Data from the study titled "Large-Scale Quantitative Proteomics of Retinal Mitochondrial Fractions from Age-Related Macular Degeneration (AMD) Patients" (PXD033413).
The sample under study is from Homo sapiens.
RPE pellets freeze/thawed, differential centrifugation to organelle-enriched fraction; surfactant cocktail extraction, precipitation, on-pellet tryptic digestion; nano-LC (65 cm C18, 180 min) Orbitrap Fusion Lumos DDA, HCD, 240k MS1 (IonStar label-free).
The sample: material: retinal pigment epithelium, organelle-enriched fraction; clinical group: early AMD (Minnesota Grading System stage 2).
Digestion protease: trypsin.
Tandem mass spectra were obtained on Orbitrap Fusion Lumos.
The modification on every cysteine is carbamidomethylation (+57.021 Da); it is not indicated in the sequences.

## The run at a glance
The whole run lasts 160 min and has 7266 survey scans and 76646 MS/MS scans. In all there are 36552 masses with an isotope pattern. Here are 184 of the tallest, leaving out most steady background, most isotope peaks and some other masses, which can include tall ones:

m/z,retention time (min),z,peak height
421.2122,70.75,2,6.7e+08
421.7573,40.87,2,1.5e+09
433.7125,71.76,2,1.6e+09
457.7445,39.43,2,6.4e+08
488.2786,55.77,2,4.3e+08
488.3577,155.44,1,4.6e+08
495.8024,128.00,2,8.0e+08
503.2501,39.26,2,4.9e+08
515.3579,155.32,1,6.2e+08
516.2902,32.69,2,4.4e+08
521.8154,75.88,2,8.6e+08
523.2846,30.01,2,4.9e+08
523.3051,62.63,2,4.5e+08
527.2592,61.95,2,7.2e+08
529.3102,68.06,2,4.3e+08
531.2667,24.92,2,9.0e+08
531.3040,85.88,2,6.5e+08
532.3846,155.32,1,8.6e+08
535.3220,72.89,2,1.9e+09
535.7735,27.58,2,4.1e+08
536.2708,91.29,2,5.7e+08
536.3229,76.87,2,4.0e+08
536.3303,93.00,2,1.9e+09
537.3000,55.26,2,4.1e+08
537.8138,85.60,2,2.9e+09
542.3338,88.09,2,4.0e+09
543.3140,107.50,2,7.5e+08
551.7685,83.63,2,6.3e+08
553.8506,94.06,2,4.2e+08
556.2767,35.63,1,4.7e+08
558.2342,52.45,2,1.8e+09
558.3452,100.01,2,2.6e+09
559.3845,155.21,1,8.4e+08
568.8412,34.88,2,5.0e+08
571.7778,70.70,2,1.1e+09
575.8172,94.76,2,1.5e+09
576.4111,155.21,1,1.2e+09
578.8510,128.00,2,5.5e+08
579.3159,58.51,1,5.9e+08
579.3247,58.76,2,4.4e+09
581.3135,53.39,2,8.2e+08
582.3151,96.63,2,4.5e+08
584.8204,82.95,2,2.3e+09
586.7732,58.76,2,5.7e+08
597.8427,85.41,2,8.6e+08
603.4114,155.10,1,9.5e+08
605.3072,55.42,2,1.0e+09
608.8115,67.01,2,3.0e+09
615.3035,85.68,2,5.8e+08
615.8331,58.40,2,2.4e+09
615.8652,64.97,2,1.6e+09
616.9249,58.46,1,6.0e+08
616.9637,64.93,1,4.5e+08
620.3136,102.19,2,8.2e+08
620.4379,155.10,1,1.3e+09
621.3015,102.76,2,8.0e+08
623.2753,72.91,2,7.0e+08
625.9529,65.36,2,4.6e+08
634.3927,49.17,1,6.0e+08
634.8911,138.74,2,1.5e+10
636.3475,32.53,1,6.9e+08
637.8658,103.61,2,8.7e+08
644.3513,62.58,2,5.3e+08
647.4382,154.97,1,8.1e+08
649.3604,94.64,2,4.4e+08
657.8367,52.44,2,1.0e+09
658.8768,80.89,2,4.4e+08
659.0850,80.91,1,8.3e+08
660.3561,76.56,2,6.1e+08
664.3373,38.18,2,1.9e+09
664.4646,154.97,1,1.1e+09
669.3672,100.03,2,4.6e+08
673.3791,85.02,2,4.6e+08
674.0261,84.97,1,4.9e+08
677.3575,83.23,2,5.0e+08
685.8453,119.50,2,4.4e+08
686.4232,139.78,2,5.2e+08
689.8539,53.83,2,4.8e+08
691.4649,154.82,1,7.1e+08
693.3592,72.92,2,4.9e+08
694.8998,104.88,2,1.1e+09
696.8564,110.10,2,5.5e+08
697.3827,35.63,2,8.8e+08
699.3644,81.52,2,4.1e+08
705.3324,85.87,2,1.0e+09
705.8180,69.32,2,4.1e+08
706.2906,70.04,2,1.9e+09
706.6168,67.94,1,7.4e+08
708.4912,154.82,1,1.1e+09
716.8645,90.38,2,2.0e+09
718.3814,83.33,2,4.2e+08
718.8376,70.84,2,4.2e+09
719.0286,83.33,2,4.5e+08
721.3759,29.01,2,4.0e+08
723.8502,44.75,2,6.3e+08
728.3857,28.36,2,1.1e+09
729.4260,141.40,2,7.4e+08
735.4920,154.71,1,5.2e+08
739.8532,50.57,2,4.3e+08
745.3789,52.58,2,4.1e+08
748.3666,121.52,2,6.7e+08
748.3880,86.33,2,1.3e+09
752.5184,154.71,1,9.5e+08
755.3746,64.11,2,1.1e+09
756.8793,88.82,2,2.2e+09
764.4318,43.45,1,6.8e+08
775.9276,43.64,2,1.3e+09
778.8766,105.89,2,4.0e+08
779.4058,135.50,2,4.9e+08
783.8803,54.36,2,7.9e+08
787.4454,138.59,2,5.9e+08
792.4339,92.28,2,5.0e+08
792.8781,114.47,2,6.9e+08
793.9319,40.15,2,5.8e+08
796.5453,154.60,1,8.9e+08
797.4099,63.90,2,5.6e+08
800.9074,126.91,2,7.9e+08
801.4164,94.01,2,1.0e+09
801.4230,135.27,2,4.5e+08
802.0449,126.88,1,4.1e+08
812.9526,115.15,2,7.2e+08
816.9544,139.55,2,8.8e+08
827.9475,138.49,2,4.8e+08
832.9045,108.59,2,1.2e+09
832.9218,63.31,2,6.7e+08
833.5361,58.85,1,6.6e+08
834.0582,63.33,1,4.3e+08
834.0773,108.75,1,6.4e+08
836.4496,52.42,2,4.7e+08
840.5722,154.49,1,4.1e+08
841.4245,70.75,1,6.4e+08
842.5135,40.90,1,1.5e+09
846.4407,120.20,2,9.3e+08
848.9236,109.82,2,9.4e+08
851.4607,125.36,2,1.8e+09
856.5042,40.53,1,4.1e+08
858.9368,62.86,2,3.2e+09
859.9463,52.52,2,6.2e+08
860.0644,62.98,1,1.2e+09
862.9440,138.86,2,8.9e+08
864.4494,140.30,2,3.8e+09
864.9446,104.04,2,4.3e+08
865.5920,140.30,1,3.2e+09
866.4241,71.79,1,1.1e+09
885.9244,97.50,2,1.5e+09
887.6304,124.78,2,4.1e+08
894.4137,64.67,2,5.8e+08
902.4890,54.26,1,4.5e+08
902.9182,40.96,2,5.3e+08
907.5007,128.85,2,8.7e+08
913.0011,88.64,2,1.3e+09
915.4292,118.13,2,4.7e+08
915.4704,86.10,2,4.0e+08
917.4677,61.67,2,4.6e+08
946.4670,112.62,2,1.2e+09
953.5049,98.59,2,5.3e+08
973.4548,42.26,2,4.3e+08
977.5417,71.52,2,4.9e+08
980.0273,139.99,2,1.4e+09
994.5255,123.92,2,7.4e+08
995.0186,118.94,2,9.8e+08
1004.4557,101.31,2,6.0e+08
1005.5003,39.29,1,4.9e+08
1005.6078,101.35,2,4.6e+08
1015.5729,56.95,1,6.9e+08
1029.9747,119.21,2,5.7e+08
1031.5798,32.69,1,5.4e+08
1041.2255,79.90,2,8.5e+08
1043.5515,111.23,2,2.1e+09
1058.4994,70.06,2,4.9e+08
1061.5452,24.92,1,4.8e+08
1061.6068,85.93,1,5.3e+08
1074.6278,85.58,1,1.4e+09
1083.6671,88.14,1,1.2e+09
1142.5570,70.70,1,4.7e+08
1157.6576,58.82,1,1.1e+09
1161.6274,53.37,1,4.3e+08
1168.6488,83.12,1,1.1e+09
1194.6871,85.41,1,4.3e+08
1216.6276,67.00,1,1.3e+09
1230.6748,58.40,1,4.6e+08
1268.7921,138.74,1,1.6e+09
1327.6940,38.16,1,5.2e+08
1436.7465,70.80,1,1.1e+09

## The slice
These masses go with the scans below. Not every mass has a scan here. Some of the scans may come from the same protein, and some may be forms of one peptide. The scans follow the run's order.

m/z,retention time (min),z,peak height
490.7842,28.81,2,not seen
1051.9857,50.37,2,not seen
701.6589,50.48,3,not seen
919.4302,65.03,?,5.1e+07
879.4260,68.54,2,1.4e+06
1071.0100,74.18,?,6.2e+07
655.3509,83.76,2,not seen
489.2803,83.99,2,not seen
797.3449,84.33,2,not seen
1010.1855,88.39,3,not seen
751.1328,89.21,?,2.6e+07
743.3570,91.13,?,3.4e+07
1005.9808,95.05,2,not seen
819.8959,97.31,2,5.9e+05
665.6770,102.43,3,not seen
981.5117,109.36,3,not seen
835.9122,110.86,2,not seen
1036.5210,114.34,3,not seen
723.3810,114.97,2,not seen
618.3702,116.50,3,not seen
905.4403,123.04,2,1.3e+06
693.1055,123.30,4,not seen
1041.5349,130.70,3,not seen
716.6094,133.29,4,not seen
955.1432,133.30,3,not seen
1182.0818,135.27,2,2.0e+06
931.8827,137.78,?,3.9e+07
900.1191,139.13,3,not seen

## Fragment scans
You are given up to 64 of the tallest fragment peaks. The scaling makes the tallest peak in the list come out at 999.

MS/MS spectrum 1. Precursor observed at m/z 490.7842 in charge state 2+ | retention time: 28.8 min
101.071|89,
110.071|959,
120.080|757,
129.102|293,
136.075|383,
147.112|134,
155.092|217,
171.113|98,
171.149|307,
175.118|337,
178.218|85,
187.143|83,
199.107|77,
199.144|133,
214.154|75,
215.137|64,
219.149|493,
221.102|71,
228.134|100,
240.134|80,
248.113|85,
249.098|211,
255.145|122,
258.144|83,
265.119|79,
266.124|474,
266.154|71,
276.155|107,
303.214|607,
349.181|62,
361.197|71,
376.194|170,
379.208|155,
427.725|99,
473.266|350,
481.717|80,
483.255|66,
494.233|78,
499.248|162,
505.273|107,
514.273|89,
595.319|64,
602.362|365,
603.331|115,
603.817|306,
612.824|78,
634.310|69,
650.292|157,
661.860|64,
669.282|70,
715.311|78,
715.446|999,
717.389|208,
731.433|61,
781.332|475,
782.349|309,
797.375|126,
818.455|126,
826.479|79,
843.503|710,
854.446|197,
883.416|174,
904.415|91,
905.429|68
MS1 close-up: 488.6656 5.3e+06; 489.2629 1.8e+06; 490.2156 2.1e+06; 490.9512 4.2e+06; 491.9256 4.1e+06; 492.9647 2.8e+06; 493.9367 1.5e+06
Sequence: HQLLISGGR - high, 99%
From: DmX-like protein 1 (DMXL1, Q9Y485)
Fragment assignments: 175.118 -> y1; 376.194 -> y4; 602.362 -> y6; 715.446 -> y7; 843.503 -> y8; 266.124 -> b2; 379.208 -> b3; 826.479 -> y8-NH3; 248.113 -> b2-H2O; 249.098 -> b2-NH3; 361.197 -> b3-H2O; 240.134 -> ISG-H2O internal; 258.144 -> ISG internal; 101.071 -> imm. Q; 110.071 -> imm. H

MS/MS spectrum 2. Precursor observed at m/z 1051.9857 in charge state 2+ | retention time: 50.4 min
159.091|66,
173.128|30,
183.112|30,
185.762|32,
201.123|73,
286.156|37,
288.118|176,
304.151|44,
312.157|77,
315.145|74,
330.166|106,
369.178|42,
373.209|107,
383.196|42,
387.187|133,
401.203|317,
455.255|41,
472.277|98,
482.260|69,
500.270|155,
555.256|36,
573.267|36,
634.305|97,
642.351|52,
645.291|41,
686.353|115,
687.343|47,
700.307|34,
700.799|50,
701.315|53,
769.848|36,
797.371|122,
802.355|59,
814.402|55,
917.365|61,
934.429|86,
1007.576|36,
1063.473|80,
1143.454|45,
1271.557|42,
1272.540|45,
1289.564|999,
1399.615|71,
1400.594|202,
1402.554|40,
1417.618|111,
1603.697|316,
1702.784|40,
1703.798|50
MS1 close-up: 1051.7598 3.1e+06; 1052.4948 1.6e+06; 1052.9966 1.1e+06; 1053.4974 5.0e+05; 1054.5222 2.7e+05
Sequence: LSEAVWQPEEHYSSSPEK - high, 99%
From: DmX-like protein 1 (DMXL1, Q9Y485)
Fragment assignments: 373.209 -> y3; 634.305 -> y6; 797.371 -> y7; 934.429 -> y8; 1063.473 -> y9; 1289.564 -> y11; 645.291 -> y11^2; 1417.618 -> y12; 1603.697 -> y13; 802.355 -> y13^2; 1702.784 -> y14; 201.123 -> b2; 330.166 -> b3; 401.203 -> b4; 500.270 -> b5; 686.353 -> b6; 814.402 -> b7; 1271.557 -> y11-H2O; 1272.540 -> y11-NH3; 1399.615 -> y12-H2O; 1400.594 -> y12-NH3; 700.307 -> y12-H2O^2; 700.799 -> y12-NH3^2; 183.112 -> b2-H2O; 312.157 -> b3-H2O; 383.196 -> b4-H2O; 482.260 -> b5-H2O; 769.848 -> b13-H2O^2; 173.128 -> a2; 472.277 -> a5; 286.156 -> VW internal; 288.118 -> SEA internal; 315.145 -> WQ internal; 387.187 -> SEAV internal; 159.091 -> imm. W; 1703.798 -> y14+i

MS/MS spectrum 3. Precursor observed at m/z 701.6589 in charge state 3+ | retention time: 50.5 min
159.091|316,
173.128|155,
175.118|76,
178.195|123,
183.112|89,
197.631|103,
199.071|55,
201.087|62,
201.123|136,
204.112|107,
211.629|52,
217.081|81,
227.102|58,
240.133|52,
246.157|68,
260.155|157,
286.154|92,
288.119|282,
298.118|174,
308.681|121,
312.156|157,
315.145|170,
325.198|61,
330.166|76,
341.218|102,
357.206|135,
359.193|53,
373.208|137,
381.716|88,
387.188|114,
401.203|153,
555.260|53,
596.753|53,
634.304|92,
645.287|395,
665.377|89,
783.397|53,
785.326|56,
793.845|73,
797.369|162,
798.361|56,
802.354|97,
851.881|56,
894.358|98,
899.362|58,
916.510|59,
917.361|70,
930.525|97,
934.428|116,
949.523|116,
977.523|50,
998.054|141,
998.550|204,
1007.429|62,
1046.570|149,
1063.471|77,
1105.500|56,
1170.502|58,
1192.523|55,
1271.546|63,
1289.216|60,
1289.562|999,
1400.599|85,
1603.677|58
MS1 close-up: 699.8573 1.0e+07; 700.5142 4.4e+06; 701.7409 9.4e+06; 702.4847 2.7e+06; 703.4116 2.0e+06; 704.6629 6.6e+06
Same neutral mass as scan 2, at another charge and at about the same time. Shared peaks include scan 2's y3, y6, y7, y8, y9, y11, y11^2 and y13^2.
Sequence: LSEAVWQPEEHYSSSPEK - high, 99%
From: DmX-like protein 1 (DMXL1, Q9Y485)
Fragment assignments: 373.208 -> y3; 634.304 -> y6; 797.369 -> y7; 934.428 -> y8; 1063.471 -> y9; 1192.523 -> y10; 596.753 -> y10^2; 1289.562 -> y11; 645.287 -> y11^2; 802.354 -> y13^2; 851.881 -> y14^2; 201.123 -> b2; 330.166 -> b3; 401.203 -> b4; 1271.546 -> y11-H2O; 1400.599 -> y12-NH3; 793.845 -> y13-NH3^2; 183.112 -> b2-H2O; 312.156 -> b3-H2O; 173.128 -> a2; 199.071 -> SE-H2O internal; 201.087 -> EA internal; 217.081 -> SE internal; 227.102 -> PE internal; 286.154 -> VW internal; 288.119 -> SEA internal; 315.145 -> WQ internal; 387.188 -> SEAV internal; 159.091 -> imm. W

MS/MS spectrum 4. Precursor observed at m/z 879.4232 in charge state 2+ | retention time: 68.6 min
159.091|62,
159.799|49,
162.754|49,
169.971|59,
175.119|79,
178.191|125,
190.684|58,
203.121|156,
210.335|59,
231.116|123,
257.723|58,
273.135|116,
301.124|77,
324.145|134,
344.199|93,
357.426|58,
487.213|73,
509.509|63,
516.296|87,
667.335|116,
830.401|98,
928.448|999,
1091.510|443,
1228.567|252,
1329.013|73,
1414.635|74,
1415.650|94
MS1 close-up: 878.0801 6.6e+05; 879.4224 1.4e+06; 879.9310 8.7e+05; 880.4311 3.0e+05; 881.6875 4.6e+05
Sequence: MVIWHYPGEEVNAGR - high, 99%
From: Choline/ethanolamine transporter FLVCR2 (FLVCR2, Q9UPI3)
Fragment assignments: 175.119 -> y1; 516.296 -> y5; 928.448 -> y9; 1091.510 -> y10; 1228.567 -> y11; 1414.635 -> y12; 231.116 -> b2; 344.199 -> b3; 667.335 -> b5; 830.401 -> b6; 203.121 -> a2; 324.145 -> WH internal; 159.091 -> imm. W; 1415.650 -> y12+i

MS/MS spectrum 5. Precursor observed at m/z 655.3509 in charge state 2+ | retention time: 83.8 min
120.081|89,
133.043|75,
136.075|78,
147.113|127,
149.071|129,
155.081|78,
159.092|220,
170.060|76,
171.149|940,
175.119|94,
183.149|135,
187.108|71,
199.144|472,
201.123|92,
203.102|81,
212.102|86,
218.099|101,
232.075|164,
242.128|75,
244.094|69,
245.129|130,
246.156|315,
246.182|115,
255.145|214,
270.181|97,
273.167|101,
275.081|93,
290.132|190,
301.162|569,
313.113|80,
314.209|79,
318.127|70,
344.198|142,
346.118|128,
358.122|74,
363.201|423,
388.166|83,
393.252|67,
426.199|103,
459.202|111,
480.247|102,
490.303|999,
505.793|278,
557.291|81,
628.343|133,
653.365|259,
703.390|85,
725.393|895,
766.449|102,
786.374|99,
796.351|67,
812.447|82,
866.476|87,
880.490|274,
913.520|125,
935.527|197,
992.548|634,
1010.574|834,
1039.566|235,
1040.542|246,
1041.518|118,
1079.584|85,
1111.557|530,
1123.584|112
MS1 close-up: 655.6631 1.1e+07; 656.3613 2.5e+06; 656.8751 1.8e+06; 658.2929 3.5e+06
Sequence: VVACNLYPFVK - high, 99%
From: Bifunctional purine biosynthesis protein ATIC (ATIC, P31939)
Fragment assignments: 147.113 -> y1; 246.182 -> y2; 393.252 -> y3; 490.303 -> y4; 653.365 -> y5; 766.449 -> y6; 880.490 -> y7; 1111.557 -> y9; 199.144 -> b2; 270.181 -> b3; 171.149 -> a2; 344.198 -> PFV internal; 346.118 -> ACN internal; 388.166 -> CNL internal; 459.202 -> ACNL internal; 120.081 -> imm. F; 133.043 -> imm. C(cam); 136.075 -> imm. Y

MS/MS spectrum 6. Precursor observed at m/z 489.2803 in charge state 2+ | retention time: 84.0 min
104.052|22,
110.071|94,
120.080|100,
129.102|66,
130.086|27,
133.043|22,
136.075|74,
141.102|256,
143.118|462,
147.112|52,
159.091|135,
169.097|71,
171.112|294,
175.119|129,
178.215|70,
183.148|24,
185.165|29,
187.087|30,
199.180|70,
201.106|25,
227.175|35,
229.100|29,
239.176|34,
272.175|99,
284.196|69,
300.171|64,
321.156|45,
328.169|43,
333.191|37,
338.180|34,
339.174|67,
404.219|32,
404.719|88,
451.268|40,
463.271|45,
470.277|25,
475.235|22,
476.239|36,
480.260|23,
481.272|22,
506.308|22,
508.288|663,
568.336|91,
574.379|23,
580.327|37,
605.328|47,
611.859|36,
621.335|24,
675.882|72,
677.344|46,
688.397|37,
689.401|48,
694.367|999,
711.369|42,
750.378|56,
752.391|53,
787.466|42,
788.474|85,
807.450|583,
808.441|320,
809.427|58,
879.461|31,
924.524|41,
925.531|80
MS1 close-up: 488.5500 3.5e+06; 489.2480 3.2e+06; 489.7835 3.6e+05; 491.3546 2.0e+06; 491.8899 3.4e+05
Sequence: AVIWGLYR - high, 99%
From: DmX-like protein 1 (DMXL1, Q9Y485)
Fragment assignments: 175.119 -> y1; 338.180 -> y2; 451.268 -> y3; 508.288 -> y4; 694.367 -> y5; 807.450 -> y6; 171.112 -> b2; 284.196 -> b3; 470.277 -> b4; 321.156 -> y2-NH3; 677.344 -> y5-NH3; 339.174 -> y5-NH3^2; 143.118 -> a2; 272.175 -> IW-CO internal; 300.171 -> IW internal; 136.075 -> imm. Y; 159.091 -> imm. W

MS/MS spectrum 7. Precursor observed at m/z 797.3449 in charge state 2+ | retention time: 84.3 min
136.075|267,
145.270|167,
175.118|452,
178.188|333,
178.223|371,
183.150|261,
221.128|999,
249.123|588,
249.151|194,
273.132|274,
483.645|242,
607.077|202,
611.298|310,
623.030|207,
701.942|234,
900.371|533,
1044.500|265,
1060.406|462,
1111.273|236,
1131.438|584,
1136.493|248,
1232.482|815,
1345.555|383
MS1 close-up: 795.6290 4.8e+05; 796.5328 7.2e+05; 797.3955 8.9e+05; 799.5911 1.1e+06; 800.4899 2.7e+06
Sequence: TFLTACCETFGMR - high, 99%
From: Guanine nucleotide exchange factor VAV3 (VAV3, Q9UKW4)
Fragment assignments: 175.118 -> y1; 611.298 -> y5; 900.371 -> y7; 1060.406 -> y8; 1131.438 -> y9; 1232.482 -> y10; 1345.555 -> y11; 249.123 -> b2; 221.128 -> a2

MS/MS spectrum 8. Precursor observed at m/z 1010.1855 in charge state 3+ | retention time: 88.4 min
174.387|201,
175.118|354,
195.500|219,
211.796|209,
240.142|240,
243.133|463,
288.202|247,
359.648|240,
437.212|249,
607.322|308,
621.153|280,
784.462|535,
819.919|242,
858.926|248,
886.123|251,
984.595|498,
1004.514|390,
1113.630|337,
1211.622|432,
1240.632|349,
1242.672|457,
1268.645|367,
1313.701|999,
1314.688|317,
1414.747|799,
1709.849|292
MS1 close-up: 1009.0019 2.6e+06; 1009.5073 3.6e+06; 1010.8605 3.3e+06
Sequence: LEIHGGPPQNYIASHTAEESLSAGPAILR - fairly high, 90%
From: DmX-like protein 1 (DMXL1, Q9Y485)
Fragment assignments: 175.118 -> y1; 288.202 -> y2; 784.462 -> y8; 984.595 -> y10; 1113.630 -> y11; 1242.672 -> y12; 1313.701 -> y13; 1414.747 -> y14; 819.919 -> y16^2; 1709.849 -> y17; 1211.622 -> y23^2; 1268.645 -> y25^2; 243.133 -> b2; 607.322 -> b6; 1004.514 -> precursor-NH3^3; 437.212 -> EIHG internal

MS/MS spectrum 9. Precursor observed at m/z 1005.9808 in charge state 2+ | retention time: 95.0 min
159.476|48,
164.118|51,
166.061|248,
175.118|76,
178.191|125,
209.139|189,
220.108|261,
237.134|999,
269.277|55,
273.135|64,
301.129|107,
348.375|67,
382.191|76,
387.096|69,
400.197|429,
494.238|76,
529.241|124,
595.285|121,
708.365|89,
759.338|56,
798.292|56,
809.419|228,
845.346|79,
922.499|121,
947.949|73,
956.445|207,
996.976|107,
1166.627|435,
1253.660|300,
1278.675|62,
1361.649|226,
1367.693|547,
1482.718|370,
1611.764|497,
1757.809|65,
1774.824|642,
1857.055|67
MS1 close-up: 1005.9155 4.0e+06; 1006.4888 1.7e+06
Sequence: unidentified

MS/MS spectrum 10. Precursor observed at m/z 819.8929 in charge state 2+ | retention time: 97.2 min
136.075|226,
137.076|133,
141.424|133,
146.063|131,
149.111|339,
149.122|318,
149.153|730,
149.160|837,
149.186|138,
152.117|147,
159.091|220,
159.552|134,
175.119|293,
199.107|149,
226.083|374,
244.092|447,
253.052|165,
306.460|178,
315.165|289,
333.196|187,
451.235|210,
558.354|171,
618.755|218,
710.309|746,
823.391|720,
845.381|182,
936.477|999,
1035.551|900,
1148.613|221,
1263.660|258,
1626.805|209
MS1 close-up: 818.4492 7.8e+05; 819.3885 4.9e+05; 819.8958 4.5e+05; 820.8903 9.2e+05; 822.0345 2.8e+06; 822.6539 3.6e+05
Sequence: ASGCDIVILGSDFER - high, 99%
From: DmX-like protein 1 (DMXL1, Q9Y485)
Fragment assignments: 175.119 -> y1; 451.235 -> y3; 710.309 -> y6; 823.391 -> y7; 936.477 -> y8; 1035.551 -> y9; 1148.613 -> y10; 1263.660 -> y11

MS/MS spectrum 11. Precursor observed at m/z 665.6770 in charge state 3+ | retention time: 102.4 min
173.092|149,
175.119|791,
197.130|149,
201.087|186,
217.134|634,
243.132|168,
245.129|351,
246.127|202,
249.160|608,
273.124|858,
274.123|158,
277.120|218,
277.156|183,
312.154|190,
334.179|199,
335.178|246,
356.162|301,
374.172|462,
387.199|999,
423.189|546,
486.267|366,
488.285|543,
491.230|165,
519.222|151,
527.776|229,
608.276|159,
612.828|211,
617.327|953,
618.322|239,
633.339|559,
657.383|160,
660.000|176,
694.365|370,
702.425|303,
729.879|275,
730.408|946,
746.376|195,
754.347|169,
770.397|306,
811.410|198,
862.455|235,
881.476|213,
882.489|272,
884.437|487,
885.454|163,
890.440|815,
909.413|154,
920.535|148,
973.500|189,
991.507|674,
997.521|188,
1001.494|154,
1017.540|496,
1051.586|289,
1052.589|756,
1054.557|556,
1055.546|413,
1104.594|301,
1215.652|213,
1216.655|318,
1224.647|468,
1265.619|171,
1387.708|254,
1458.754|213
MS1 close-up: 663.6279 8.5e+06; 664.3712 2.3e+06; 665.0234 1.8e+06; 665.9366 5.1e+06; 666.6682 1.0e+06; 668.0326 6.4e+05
Sequence: LIHPQLCELCIEALER isolated at M+1 - high, 99%
From: BLOC-3 complex member HPS1 (HPS1, Q92902)
Fragment assignments: 175.119 -> y1; 488.285 -> y4; 617.327 -> y5; 730.408 -> y6; 890.440 -> y7; 884.437 -> y14^2; 702.425 -> b6; 862.455 -> b7; 991.507 -> b8; 1104.594 -> b9; 973.500 -> b8-H2O; 997.521 -> precursor^2

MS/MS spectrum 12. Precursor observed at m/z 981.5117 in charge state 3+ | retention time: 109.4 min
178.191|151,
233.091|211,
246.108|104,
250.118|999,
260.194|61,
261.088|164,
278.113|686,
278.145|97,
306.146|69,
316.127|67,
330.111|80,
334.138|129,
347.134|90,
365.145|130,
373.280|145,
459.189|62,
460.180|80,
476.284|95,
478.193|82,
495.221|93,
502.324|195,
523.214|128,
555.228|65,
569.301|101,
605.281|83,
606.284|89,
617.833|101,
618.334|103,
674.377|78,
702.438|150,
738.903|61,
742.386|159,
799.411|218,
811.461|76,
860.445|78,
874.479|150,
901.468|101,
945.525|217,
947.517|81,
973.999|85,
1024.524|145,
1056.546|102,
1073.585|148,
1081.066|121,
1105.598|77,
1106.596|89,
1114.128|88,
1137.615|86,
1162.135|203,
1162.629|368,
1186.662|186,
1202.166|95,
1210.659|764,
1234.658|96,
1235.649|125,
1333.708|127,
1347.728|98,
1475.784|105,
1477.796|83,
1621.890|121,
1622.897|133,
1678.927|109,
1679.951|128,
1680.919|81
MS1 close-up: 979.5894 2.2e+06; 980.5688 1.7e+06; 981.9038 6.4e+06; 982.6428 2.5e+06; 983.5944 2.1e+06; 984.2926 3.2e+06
Sequence: NYSGTPPPALHEGPPLQLQAGDTVELLK - high, 99%
From: Guanine nucleotide exchange factor VAV3 (VAV3, Q9UKW4)
Fragment assignments: 260.194 -> y2; 373.280 -> y3; 502.324 -> y4; 702.438 -> y6; 874.479 -> y8; 945.525 -> y9; 1073.585 -> y10; 1186.662 -> y11; 811.461 -> y15^2; 1678.927 -> y16; 1162.135 -> y22^2; 1210.659 -> y23^2; 278.113 -> b2; 365.145 -> b3; 523.214 -> b5; 1056.546 -> y10-NH3; 261.088 -> b2-NH3; 347.134 -> b3-H2O; 250.118 -> a2; 495.221 -> a5; 246.108 -> SGT internal; 476.284 -> PPPAL internal; 1162.629 -> y22^2+i

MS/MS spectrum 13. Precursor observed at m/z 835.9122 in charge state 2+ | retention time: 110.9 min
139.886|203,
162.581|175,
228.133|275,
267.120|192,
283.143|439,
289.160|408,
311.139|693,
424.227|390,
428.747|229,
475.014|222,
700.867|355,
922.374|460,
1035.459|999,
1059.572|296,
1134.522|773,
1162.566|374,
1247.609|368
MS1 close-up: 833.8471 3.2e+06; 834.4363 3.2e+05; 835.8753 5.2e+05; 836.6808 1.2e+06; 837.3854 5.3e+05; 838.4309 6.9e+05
Sequence: FYLIVIECTQDNR - high, 99%
From: DmX-like protein 1 (DMXL1, Q9Y485)
Fragment assignments: 289.160 -> y2; 922.374 -> y7; 1035.459 -> y8; 1134.522 -> y9; 1247.609 -> y10; 311.139 -> b2; 424.227 -> b3; 283.143 -> a2

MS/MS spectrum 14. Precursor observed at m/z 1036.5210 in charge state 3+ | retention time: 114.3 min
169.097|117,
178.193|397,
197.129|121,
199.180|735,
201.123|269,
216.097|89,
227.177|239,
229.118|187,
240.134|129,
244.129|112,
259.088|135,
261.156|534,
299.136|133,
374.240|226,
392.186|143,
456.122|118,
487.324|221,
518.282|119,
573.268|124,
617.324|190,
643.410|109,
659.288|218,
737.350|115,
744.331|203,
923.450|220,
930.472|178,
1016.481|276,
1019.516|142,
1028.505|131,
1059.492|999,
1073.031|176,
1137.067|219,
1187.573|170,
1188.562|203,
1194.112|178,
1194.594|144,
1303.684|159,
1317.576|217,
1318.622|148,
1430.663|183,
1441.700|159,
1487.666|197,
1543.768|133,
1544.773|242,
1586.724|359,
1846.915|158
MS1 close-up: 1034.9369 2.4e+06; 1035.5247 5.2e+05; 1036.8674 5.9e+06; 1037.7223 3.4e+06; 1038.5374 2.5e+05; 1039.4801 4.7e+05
Sequence: LLTGSSYLQLWSNTNLEKPTEDENLNK - fairly high, 90%
From: DmX-like protein 1 (DMXL1, Q9Y485)
Fragment assignments: 261.156 -> y2; 374.240 -> y3; 617.324 -> y5; 1059.492 -> y9; 1187.573 -> y10; 1543.768 -> y13; 923.450 -> y16^2; 1016.481 -> y17^2; 1073.031 -> y18^2; 1137.067 -> y19^2; 1318.622 -> y22^2; 227.177 -> b2; 244.129 -> y2-NH3; 199.180 -> a2; 216.097 -> NT internal; 1544.773 -> y13+i

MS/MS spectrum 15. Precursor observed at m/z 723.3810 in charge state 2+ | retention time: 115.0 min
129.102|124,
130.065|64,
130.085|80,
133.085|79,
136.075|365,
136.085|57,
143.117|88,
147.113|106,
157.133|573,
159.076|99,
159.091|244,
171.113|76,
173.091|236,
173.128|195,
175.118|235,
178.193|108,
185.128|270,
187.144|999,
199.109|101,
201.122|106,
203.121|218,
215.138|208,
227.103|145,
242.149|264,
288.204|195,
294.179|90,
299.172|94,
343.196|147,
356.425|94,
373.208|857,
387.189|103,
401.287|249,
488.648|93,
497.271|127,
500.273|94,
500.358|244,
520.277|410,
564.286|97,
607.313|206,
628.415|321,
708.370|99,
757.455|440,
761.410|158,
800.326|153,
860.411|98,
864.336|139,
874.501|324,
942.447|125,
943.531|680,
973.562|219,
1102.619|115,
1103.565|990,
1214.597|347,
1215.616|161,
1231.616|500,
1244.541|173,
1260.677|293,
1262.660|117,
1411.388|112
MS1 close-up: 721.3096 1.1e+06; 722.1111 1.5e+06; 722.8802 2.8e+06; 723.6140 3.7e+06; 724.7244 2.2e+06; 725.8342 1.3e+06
Sequence: TLQCWEQVLLR - high, 99%
From: DmX-like protein 1 (DMXL1, Q9Y485)
Fragment assignments: 175.118 -> y1; 288.204 -> y2; 401.287 -> y3; 500.358 -> y4; 628.415 -> y5; 757.455 -> y6; 943.531 -> y7; 1103.565 -> y8; 1231.616 -> y9; 215.138 -> b2; 343.196 -> b3; 1214.597 -> y9-NH3; 607.313 -> y9-H2O^2; 800.326 -> b6-H2O; 187.144 -> a2; 159.091 -> imm. W
Apparently also in the isolation window: ALGTEVIQLFPEK, 2+, precursor 722.90. Ions: 147.113 -> y1; 185.128 -> b2; 242.149 -> b3; 373.208 -> y3; 520.277 -> y4; 874.501 -> y7; 1102.619 -> y9; 1260.677 -> y11

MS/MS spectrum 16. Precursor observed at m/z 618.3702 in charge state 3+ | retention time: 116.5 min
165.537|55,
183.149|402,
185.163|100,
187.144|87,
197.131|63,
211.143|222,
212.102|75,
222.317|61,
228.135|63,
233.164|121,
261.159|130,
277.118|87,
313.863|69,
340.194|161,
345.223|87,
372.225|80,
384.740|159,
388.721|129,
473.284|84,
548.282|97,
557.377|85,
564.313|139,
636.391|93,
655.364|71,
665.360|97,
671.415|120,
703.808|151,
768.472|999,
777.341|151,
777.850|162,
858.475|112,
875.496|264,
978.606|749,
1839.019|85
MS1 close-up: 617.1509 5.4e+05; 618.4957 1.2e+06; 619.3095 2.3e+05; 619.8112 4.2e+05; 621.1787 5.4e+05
Sequence: ENKPLPPVPIPNLVGIR - high, 99%
From: Mannosyl-oligosaccharide 1,2-alpha-mannosidase IB (MAN1A2, O60476)
Fragment assignments: 345.223 -> y3; 557.377 -> y5; 671.415 -> y6; 768.472 -> y7; 384.740 -> y7^2; 978.606 -> y9; 636.391 -> y12^2; 340.194 -> b6^2; 388.721 -> b7^2; 875.496 -> b8; 564.313 -> b5-H2O; 858.475 -> b8-NH3; 183.149 -> PL-CO internal; 211.143 -> PL internal; 212.102 -> PN internal; 228.135 -> NL internal

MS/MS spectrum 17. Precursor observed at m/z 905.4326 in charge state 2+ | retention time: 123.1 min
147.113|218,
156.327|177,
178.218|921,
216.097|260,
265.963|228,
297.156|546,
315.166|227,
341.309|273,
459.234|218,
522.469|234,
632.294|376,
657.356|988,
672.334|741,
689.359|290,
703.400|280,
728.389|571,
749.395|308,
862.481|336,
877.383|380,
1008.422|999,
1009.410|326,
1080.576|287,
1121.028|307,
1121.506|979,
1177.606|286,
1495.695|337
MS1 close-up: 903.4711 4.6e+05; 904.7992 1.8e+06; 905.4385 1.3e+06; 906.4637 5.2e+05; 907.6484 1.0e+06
Sequence: QSVFNIIMNMNEQNK - high, 99%
From: Phosphatidylinositol-3,5-bisphosphate 3-phosphatase MTMR6 (MTMR6, Q9Y217)
Fragment assignments: 147.113 -> y1; 632.294 -> y5; 877.383 -> y7; 1008.422 -> y8; 1121.506 -> y9; 1495.695 -> y12; 216.097 -> b2; 315.166 -> b3; 689.359 -> b6; 297.156 -> b3-H2O; 672.334 -> b6-NH3

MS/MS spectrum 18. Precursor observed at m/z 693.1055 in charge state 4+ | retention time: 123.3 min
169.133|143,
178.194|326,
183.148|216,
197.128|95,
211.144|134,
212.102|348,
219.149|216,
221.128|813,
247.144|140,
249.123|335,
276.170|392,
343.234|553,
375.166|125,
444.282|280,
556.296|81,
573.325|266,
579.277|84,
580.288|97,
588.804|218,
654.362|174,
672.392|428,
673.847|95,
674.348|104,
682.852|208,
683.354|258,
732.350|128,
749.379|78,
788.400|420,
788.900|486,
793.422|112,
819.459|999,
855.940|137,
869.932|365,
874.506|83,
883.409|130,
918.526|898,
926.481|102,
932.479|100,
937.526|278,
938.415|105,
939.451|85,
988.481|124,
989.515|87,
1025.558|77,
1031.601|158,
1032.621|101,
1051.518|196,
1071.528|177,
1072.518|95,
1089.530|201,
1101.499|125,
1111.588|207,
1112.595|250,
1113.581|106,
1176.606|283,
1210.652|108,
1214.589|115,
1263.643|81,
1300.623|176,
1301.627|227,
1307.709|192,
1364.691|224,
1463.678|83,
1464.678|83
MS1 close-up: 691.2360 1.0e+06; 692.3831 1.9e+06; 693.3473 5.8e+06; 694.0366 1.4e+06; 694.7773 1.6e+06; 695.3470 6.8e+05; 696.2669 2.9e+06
Sequence: TFYPFAGHDLAELPVSSPLCHAVLK - low, 60%
From: DmX-like protein 1 (DMXL1, Q9Y485), if the peptide is right
Fragment assignments: 937.526 -> y8; 1111.588 -> y10; 556.296 -> y10^2; 1210.652 -> y11; 1307.709 -> y12; 654.362 -> y12^2; 249.123 -> b2; 221.128 -> a2; 1112.595 -> y10+i
Apparently also in the isolation window: FKPSYVHSFGLTPNYIVFVETPVK, 4+, precursor 693.12. Ions: 276.170 -> b2; 343.234 -> y3; 444.282 -> y4; 573.325 -> y5; 672.392 -> y6; 819.459 -> y7; 918.526 -> y8; 1263.643 -> b11; 1364.691 -> b12

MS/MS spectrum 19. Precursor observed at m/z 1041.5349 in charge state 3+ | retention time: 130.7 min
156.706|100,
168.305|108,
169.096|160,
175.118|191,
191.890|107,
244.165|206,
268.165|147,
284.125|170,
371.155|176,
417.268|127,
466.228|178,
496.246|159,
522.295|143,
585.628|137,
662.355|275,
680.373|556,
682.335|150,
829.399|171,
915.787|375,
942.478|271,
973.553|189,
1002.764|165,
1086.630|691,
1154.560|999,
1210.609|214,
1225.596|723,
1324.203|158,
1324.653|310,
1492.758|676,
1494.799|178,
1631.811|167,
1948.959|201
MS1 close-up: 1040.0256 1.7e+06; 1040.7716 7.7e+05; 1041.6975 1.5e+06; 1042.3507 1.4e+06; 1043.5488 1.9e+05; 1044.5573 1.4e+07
Sequence: AVTLHSAPPVLPADSSSPAVAPDLFWGTYR - fairly high, 90%
From: Mannosyl-oligosaccharide glucosidase (MOGS, Q13724)
Fragment assignments: 175.118 -> y1; 496.246 -> y4; 682.335 -> y5; 829.399 -> y6; 942.478 -> y7; 1154.560 -> y9; 1225.596 -> y10; 1324.653 -> y11; 1492.758 -> y13; 522.295 -> b5; 680.373 -> b7; 973.553 -> b10; 1086.630 -> b11; 662.355 -> b7-H2O; 244.165 -> a3; 169.096 -> AP internal; 268.165 -> PAV internal; 284.125 -> PAD internal; 371.155 -> PADS internal

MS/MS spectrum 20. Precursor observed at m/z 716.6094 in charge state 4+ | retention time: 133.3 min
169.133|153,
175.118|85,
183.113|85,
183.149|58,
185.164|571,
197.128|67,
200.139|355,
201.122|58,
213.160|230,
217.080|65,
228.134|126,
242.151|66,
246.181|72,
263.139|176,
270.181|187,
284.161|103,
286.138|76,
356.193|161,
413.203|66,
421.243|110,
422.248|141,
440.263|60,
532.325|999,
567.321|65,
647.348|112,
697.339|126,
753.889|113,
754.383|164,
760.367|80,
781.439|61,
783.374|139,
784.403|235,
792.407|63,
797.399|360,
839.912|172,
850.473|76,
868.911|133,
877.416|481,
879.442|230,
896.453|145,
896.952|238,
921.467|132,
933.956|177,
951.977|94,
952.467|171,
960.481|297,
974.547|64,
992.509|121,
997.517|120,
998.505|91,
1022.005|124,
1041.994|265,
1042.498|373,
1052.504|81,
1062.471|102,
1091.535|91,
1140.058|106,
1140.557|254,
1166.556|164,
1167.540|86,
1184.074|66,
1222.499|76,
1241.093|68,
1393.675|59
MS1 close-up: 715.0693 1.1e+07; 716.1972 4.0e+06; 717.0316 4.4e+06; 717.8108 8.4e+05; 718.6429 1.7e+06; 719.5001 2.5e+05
Sequence: VLGIDSPVSELCSLNINMHHDPFLR - high, 99%
From: DmX-like protein 1 (DMXL1, Q9Y485)
Fragment assignments: 175.118 -> y1; 532.325 -> y4; 647.348 -> y5; 784.403 -> y6; 921.467 -> y7; 1052.504 -> y8; 1166.556 -> y9; 1393.675 -> y11; 697.339 -> y11^2; 753.889 -> y12^2; 797.399 -> y13^2; 877.416 -> y14^2; 933.956 -> y15^2; 1041.994 -> y17^2; 1091.535 -> y18^2; 1140.058 -> y19^2; 760.367 -> y19^3; 1241.093 -> y21^2; 213.160 -> b2; 270.181 -> b3; 781.439 -> b8; 997.517 -> b10; 868.911 -> y14-NH3^2; 567.321 -> b6-H2O; 850.473 -> b9-H2O; 185.164 -> a2; 169.133 -> PV-CO internal; 183.113 -> SL-H2O internal; 197.128 -> PV internal; 200.139 -> LN-CO internal; 201.122 -> SL internal; 217.080 -> SE internal; 228.134 -> LN internal; 284.161 -> SPV internal; 286.138 -> GID internal; 413.203 -> IDSP internal; 1042.498 -> y17^2+i; 1140.557 -> y19^2+i

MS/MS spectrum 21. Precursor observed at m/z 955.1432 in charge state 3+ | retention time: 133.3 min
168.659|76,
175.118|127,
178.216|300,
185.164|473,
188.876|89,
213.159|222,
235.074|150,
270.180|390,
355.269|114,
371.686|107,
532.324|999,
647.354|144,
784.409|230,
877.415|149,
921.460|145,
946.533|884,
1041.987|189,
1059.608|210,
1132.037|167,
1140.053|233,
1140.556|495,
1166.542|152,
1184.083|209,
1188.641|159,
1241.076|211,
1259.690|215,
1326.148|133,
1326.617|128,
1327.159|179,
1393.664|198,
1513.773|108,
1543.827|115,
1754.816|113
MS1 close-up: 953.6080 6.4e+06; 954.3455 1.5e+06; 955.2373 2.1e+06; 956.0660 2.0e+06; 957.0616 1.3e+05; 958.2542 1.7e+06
Same neutral mass as scan 20, in a different charge state and at about the same time. Recurring here: that scan's y6, y7, y9, y11, y14^2, y17^2, y19^2 and y21^2.
Sequence: VLGIDSPVSELCSLNINMHHDPFLR - high, 99%
From: DmX-like protein 1 (DMXL1, Q9Y485)
Fragment assignments: 175.118 -> y1; 532.324 -> y4; 647.354 -> y5; 784.409 -> y6; 921.460 -> y7; 1166.542 -> y9; 1393.664 -> y11; 877.415 -> y14^2; 1041.987 -> y17^2; 1140.053 -> y19^2; 1241.076 -> y21^2; 1326.148 -> y23^2; 213.159 -> b2; 270.180 -> b3; 185.164 -> a2; 1140.556 -> y19^2+i

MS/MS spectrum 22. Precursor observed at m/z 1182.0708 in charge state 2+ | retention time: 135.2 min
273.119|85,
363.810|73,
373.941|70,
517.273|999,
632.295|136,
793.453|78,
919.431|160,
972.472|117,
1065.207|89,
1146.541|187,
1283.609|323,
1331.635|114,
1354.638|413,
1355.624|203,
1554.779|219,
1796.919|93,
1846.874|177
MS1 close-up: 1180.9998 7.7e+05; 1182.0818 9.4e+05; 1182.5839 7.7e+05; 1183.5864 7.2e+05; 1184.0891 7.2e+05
Sequence: SGQFFLESIAHNITWDPTGSR - high, 99%
From: DmX-like protein 1 (DMXL1, Q9Y485)
Fragment assignments: 517.273 -> y5; 632.295 -> y6; 919.431 -> y8; 1146.541 -> y10; 1283.609 -> y11; 1354.638 -> y12; 1554.779 -> y14; 1796.919 -> y16; 273.119 -> b3; 1331.635 -> b12; 1846.874 -> b16; 972.472 -> b17^2

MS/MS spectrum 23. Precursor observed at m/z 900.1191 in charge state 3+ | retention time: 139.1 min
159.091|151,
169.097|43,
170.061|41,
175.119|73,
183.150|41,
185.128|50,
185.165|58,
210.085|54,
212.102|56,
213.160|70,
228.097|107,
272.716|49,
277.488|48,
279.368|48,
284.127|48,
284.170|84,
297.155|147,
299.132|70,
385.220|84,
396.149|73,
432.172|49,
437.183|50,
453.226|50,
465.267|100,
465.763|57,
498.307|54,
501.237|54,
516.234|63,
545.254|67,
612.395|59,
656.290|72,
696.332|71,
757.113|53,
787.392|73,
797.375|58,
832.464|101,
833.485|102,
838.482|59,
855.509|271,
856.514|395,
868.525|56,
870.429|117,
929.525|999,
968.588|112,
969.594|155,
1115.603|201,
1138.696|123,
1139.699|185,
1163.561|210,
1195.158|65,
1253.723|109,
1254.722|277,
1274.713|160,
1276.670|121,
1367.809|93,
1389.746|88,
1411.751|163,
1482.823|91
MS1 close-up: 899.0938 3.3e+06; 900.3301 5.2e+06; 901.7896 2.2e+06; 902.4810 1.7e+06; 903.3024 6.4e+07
Sequence: TGSLDEALTPNTSPAQWPGITCLIR - fairly high, 90%
From: DmX-like protein 1 (DMXL1, Q9Y485)
Fragment assignments: 175.119 -> y1; 832.464 -> y7; 929.525 -> y8; 465.267 -> y8^2; 1115.603 -> y9; 1411.751 -> y12; 787.392 -> b8; 228.097 -> b3-H2O; 656.290 -> b7-H2O; 870.429 -> b9-H2O; 297.155 -> PAQ internal; 159.091 -> imm. W
Apparently also in the isolation window: GSTADLDGLLPFLLTHK, 2+, precursor 899.49. Ions: 284.170 -> y2; 385.220 -> y3; 432.172 -> b5; 498.307 -> y4; 545.254 -> b6; 855.509 -> y7; 968.588 -> y8; 1138.696 -> y10; 1253.723 -> y11

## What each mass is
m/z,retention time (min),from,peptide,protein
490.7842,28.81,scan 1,HQLLISGGR,DMXL1
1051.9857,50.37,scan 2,LSEAVWQPEEHYSSSPEK,DMXL1
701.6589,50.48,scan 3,LSEAVWQPEEHYSSSPEK,DMXL1
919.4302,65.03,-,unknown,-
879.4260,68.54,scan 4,MVIWHYPGEEVNAGR,FLVCR2
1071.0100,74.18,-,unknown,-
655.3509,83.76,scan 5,VVACNLYPFVK,ATIC
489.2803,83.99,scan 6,AVIWGLYR,DMXL1
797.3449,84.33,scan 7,TFLTACCETFGMR,VAV3
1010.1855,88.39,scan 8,LEIHGGPPQNYIASHTAEESLSAGPAILR,DMXL1
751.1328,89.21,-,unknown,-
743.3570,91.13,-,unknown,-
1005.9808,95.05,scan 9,unknown,-
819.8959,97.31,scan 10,ASGCDIVILGSDFER,DMXL1
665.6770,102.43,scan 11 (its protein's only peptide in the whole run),LIHPQLCELCIEALER isolated at M+1,HPS1 (rests on one peptide)
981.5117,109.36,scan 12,NYSGTPPPALHEGPPLQLQAGDTVELLK,VAV3
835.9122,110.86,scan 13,FYLIVIECTQDNR,DMXL1
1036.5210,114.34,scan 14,LLTGSSYLQLWSNTNLEKPTEDENLNK,DMXL1
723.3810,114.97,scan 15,TLQCWEQVLLR,DMXL1
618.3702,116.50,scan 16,ENKPLPPVPIPNLVGIR,MAN1A2
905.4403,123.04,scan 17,QSVFNIIMNMNEQNK,MTMR6
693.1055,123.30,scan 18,TFYPFAGHDLAELPVSSPLCHAVLK (uncertain),"DMXL1, if the peptide is right"
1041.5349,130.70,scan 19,AVTLHSAPPVLPADSSSPAVAPDLFWGTYR,MOGS
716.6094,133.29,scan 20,VLGIDSPVSELCSLNINMHHDPFLR,DMXL1
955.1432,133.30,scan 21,VLGIDSPVSELCSLNINMHHDPFLR,DMXL1
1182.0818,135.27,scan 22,SGQFFLESIAHNITWDPTGSR,DMXL1
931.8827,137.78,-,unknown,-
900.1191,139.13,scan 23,TGSLDEALTPNTSPAQWPGITCLIR,DMXL1

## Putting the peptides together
- Scans 1, 2, 3, 6, 8, 10, 13, 14, 15, 20, 21, 22 and 23: 11 peptides of DmX-like protein 1 (DMXL1, Q9Y485). These scans cover residues 32-46, 104-151, 867-879, 904-921, 1650-1657, 1749-1773, 2278-2302, 2529-2539, 2541-2569 and 2898-2906 of its 3027 residues. Scan 18 may belong here too.
- Scans 7 and 12: 2 peptides of Guanine nucleotide exchange factor VAV3 (VAV3, Q9UKW4). These scans cover residues 77-89 and 602-629 of its 847 residues.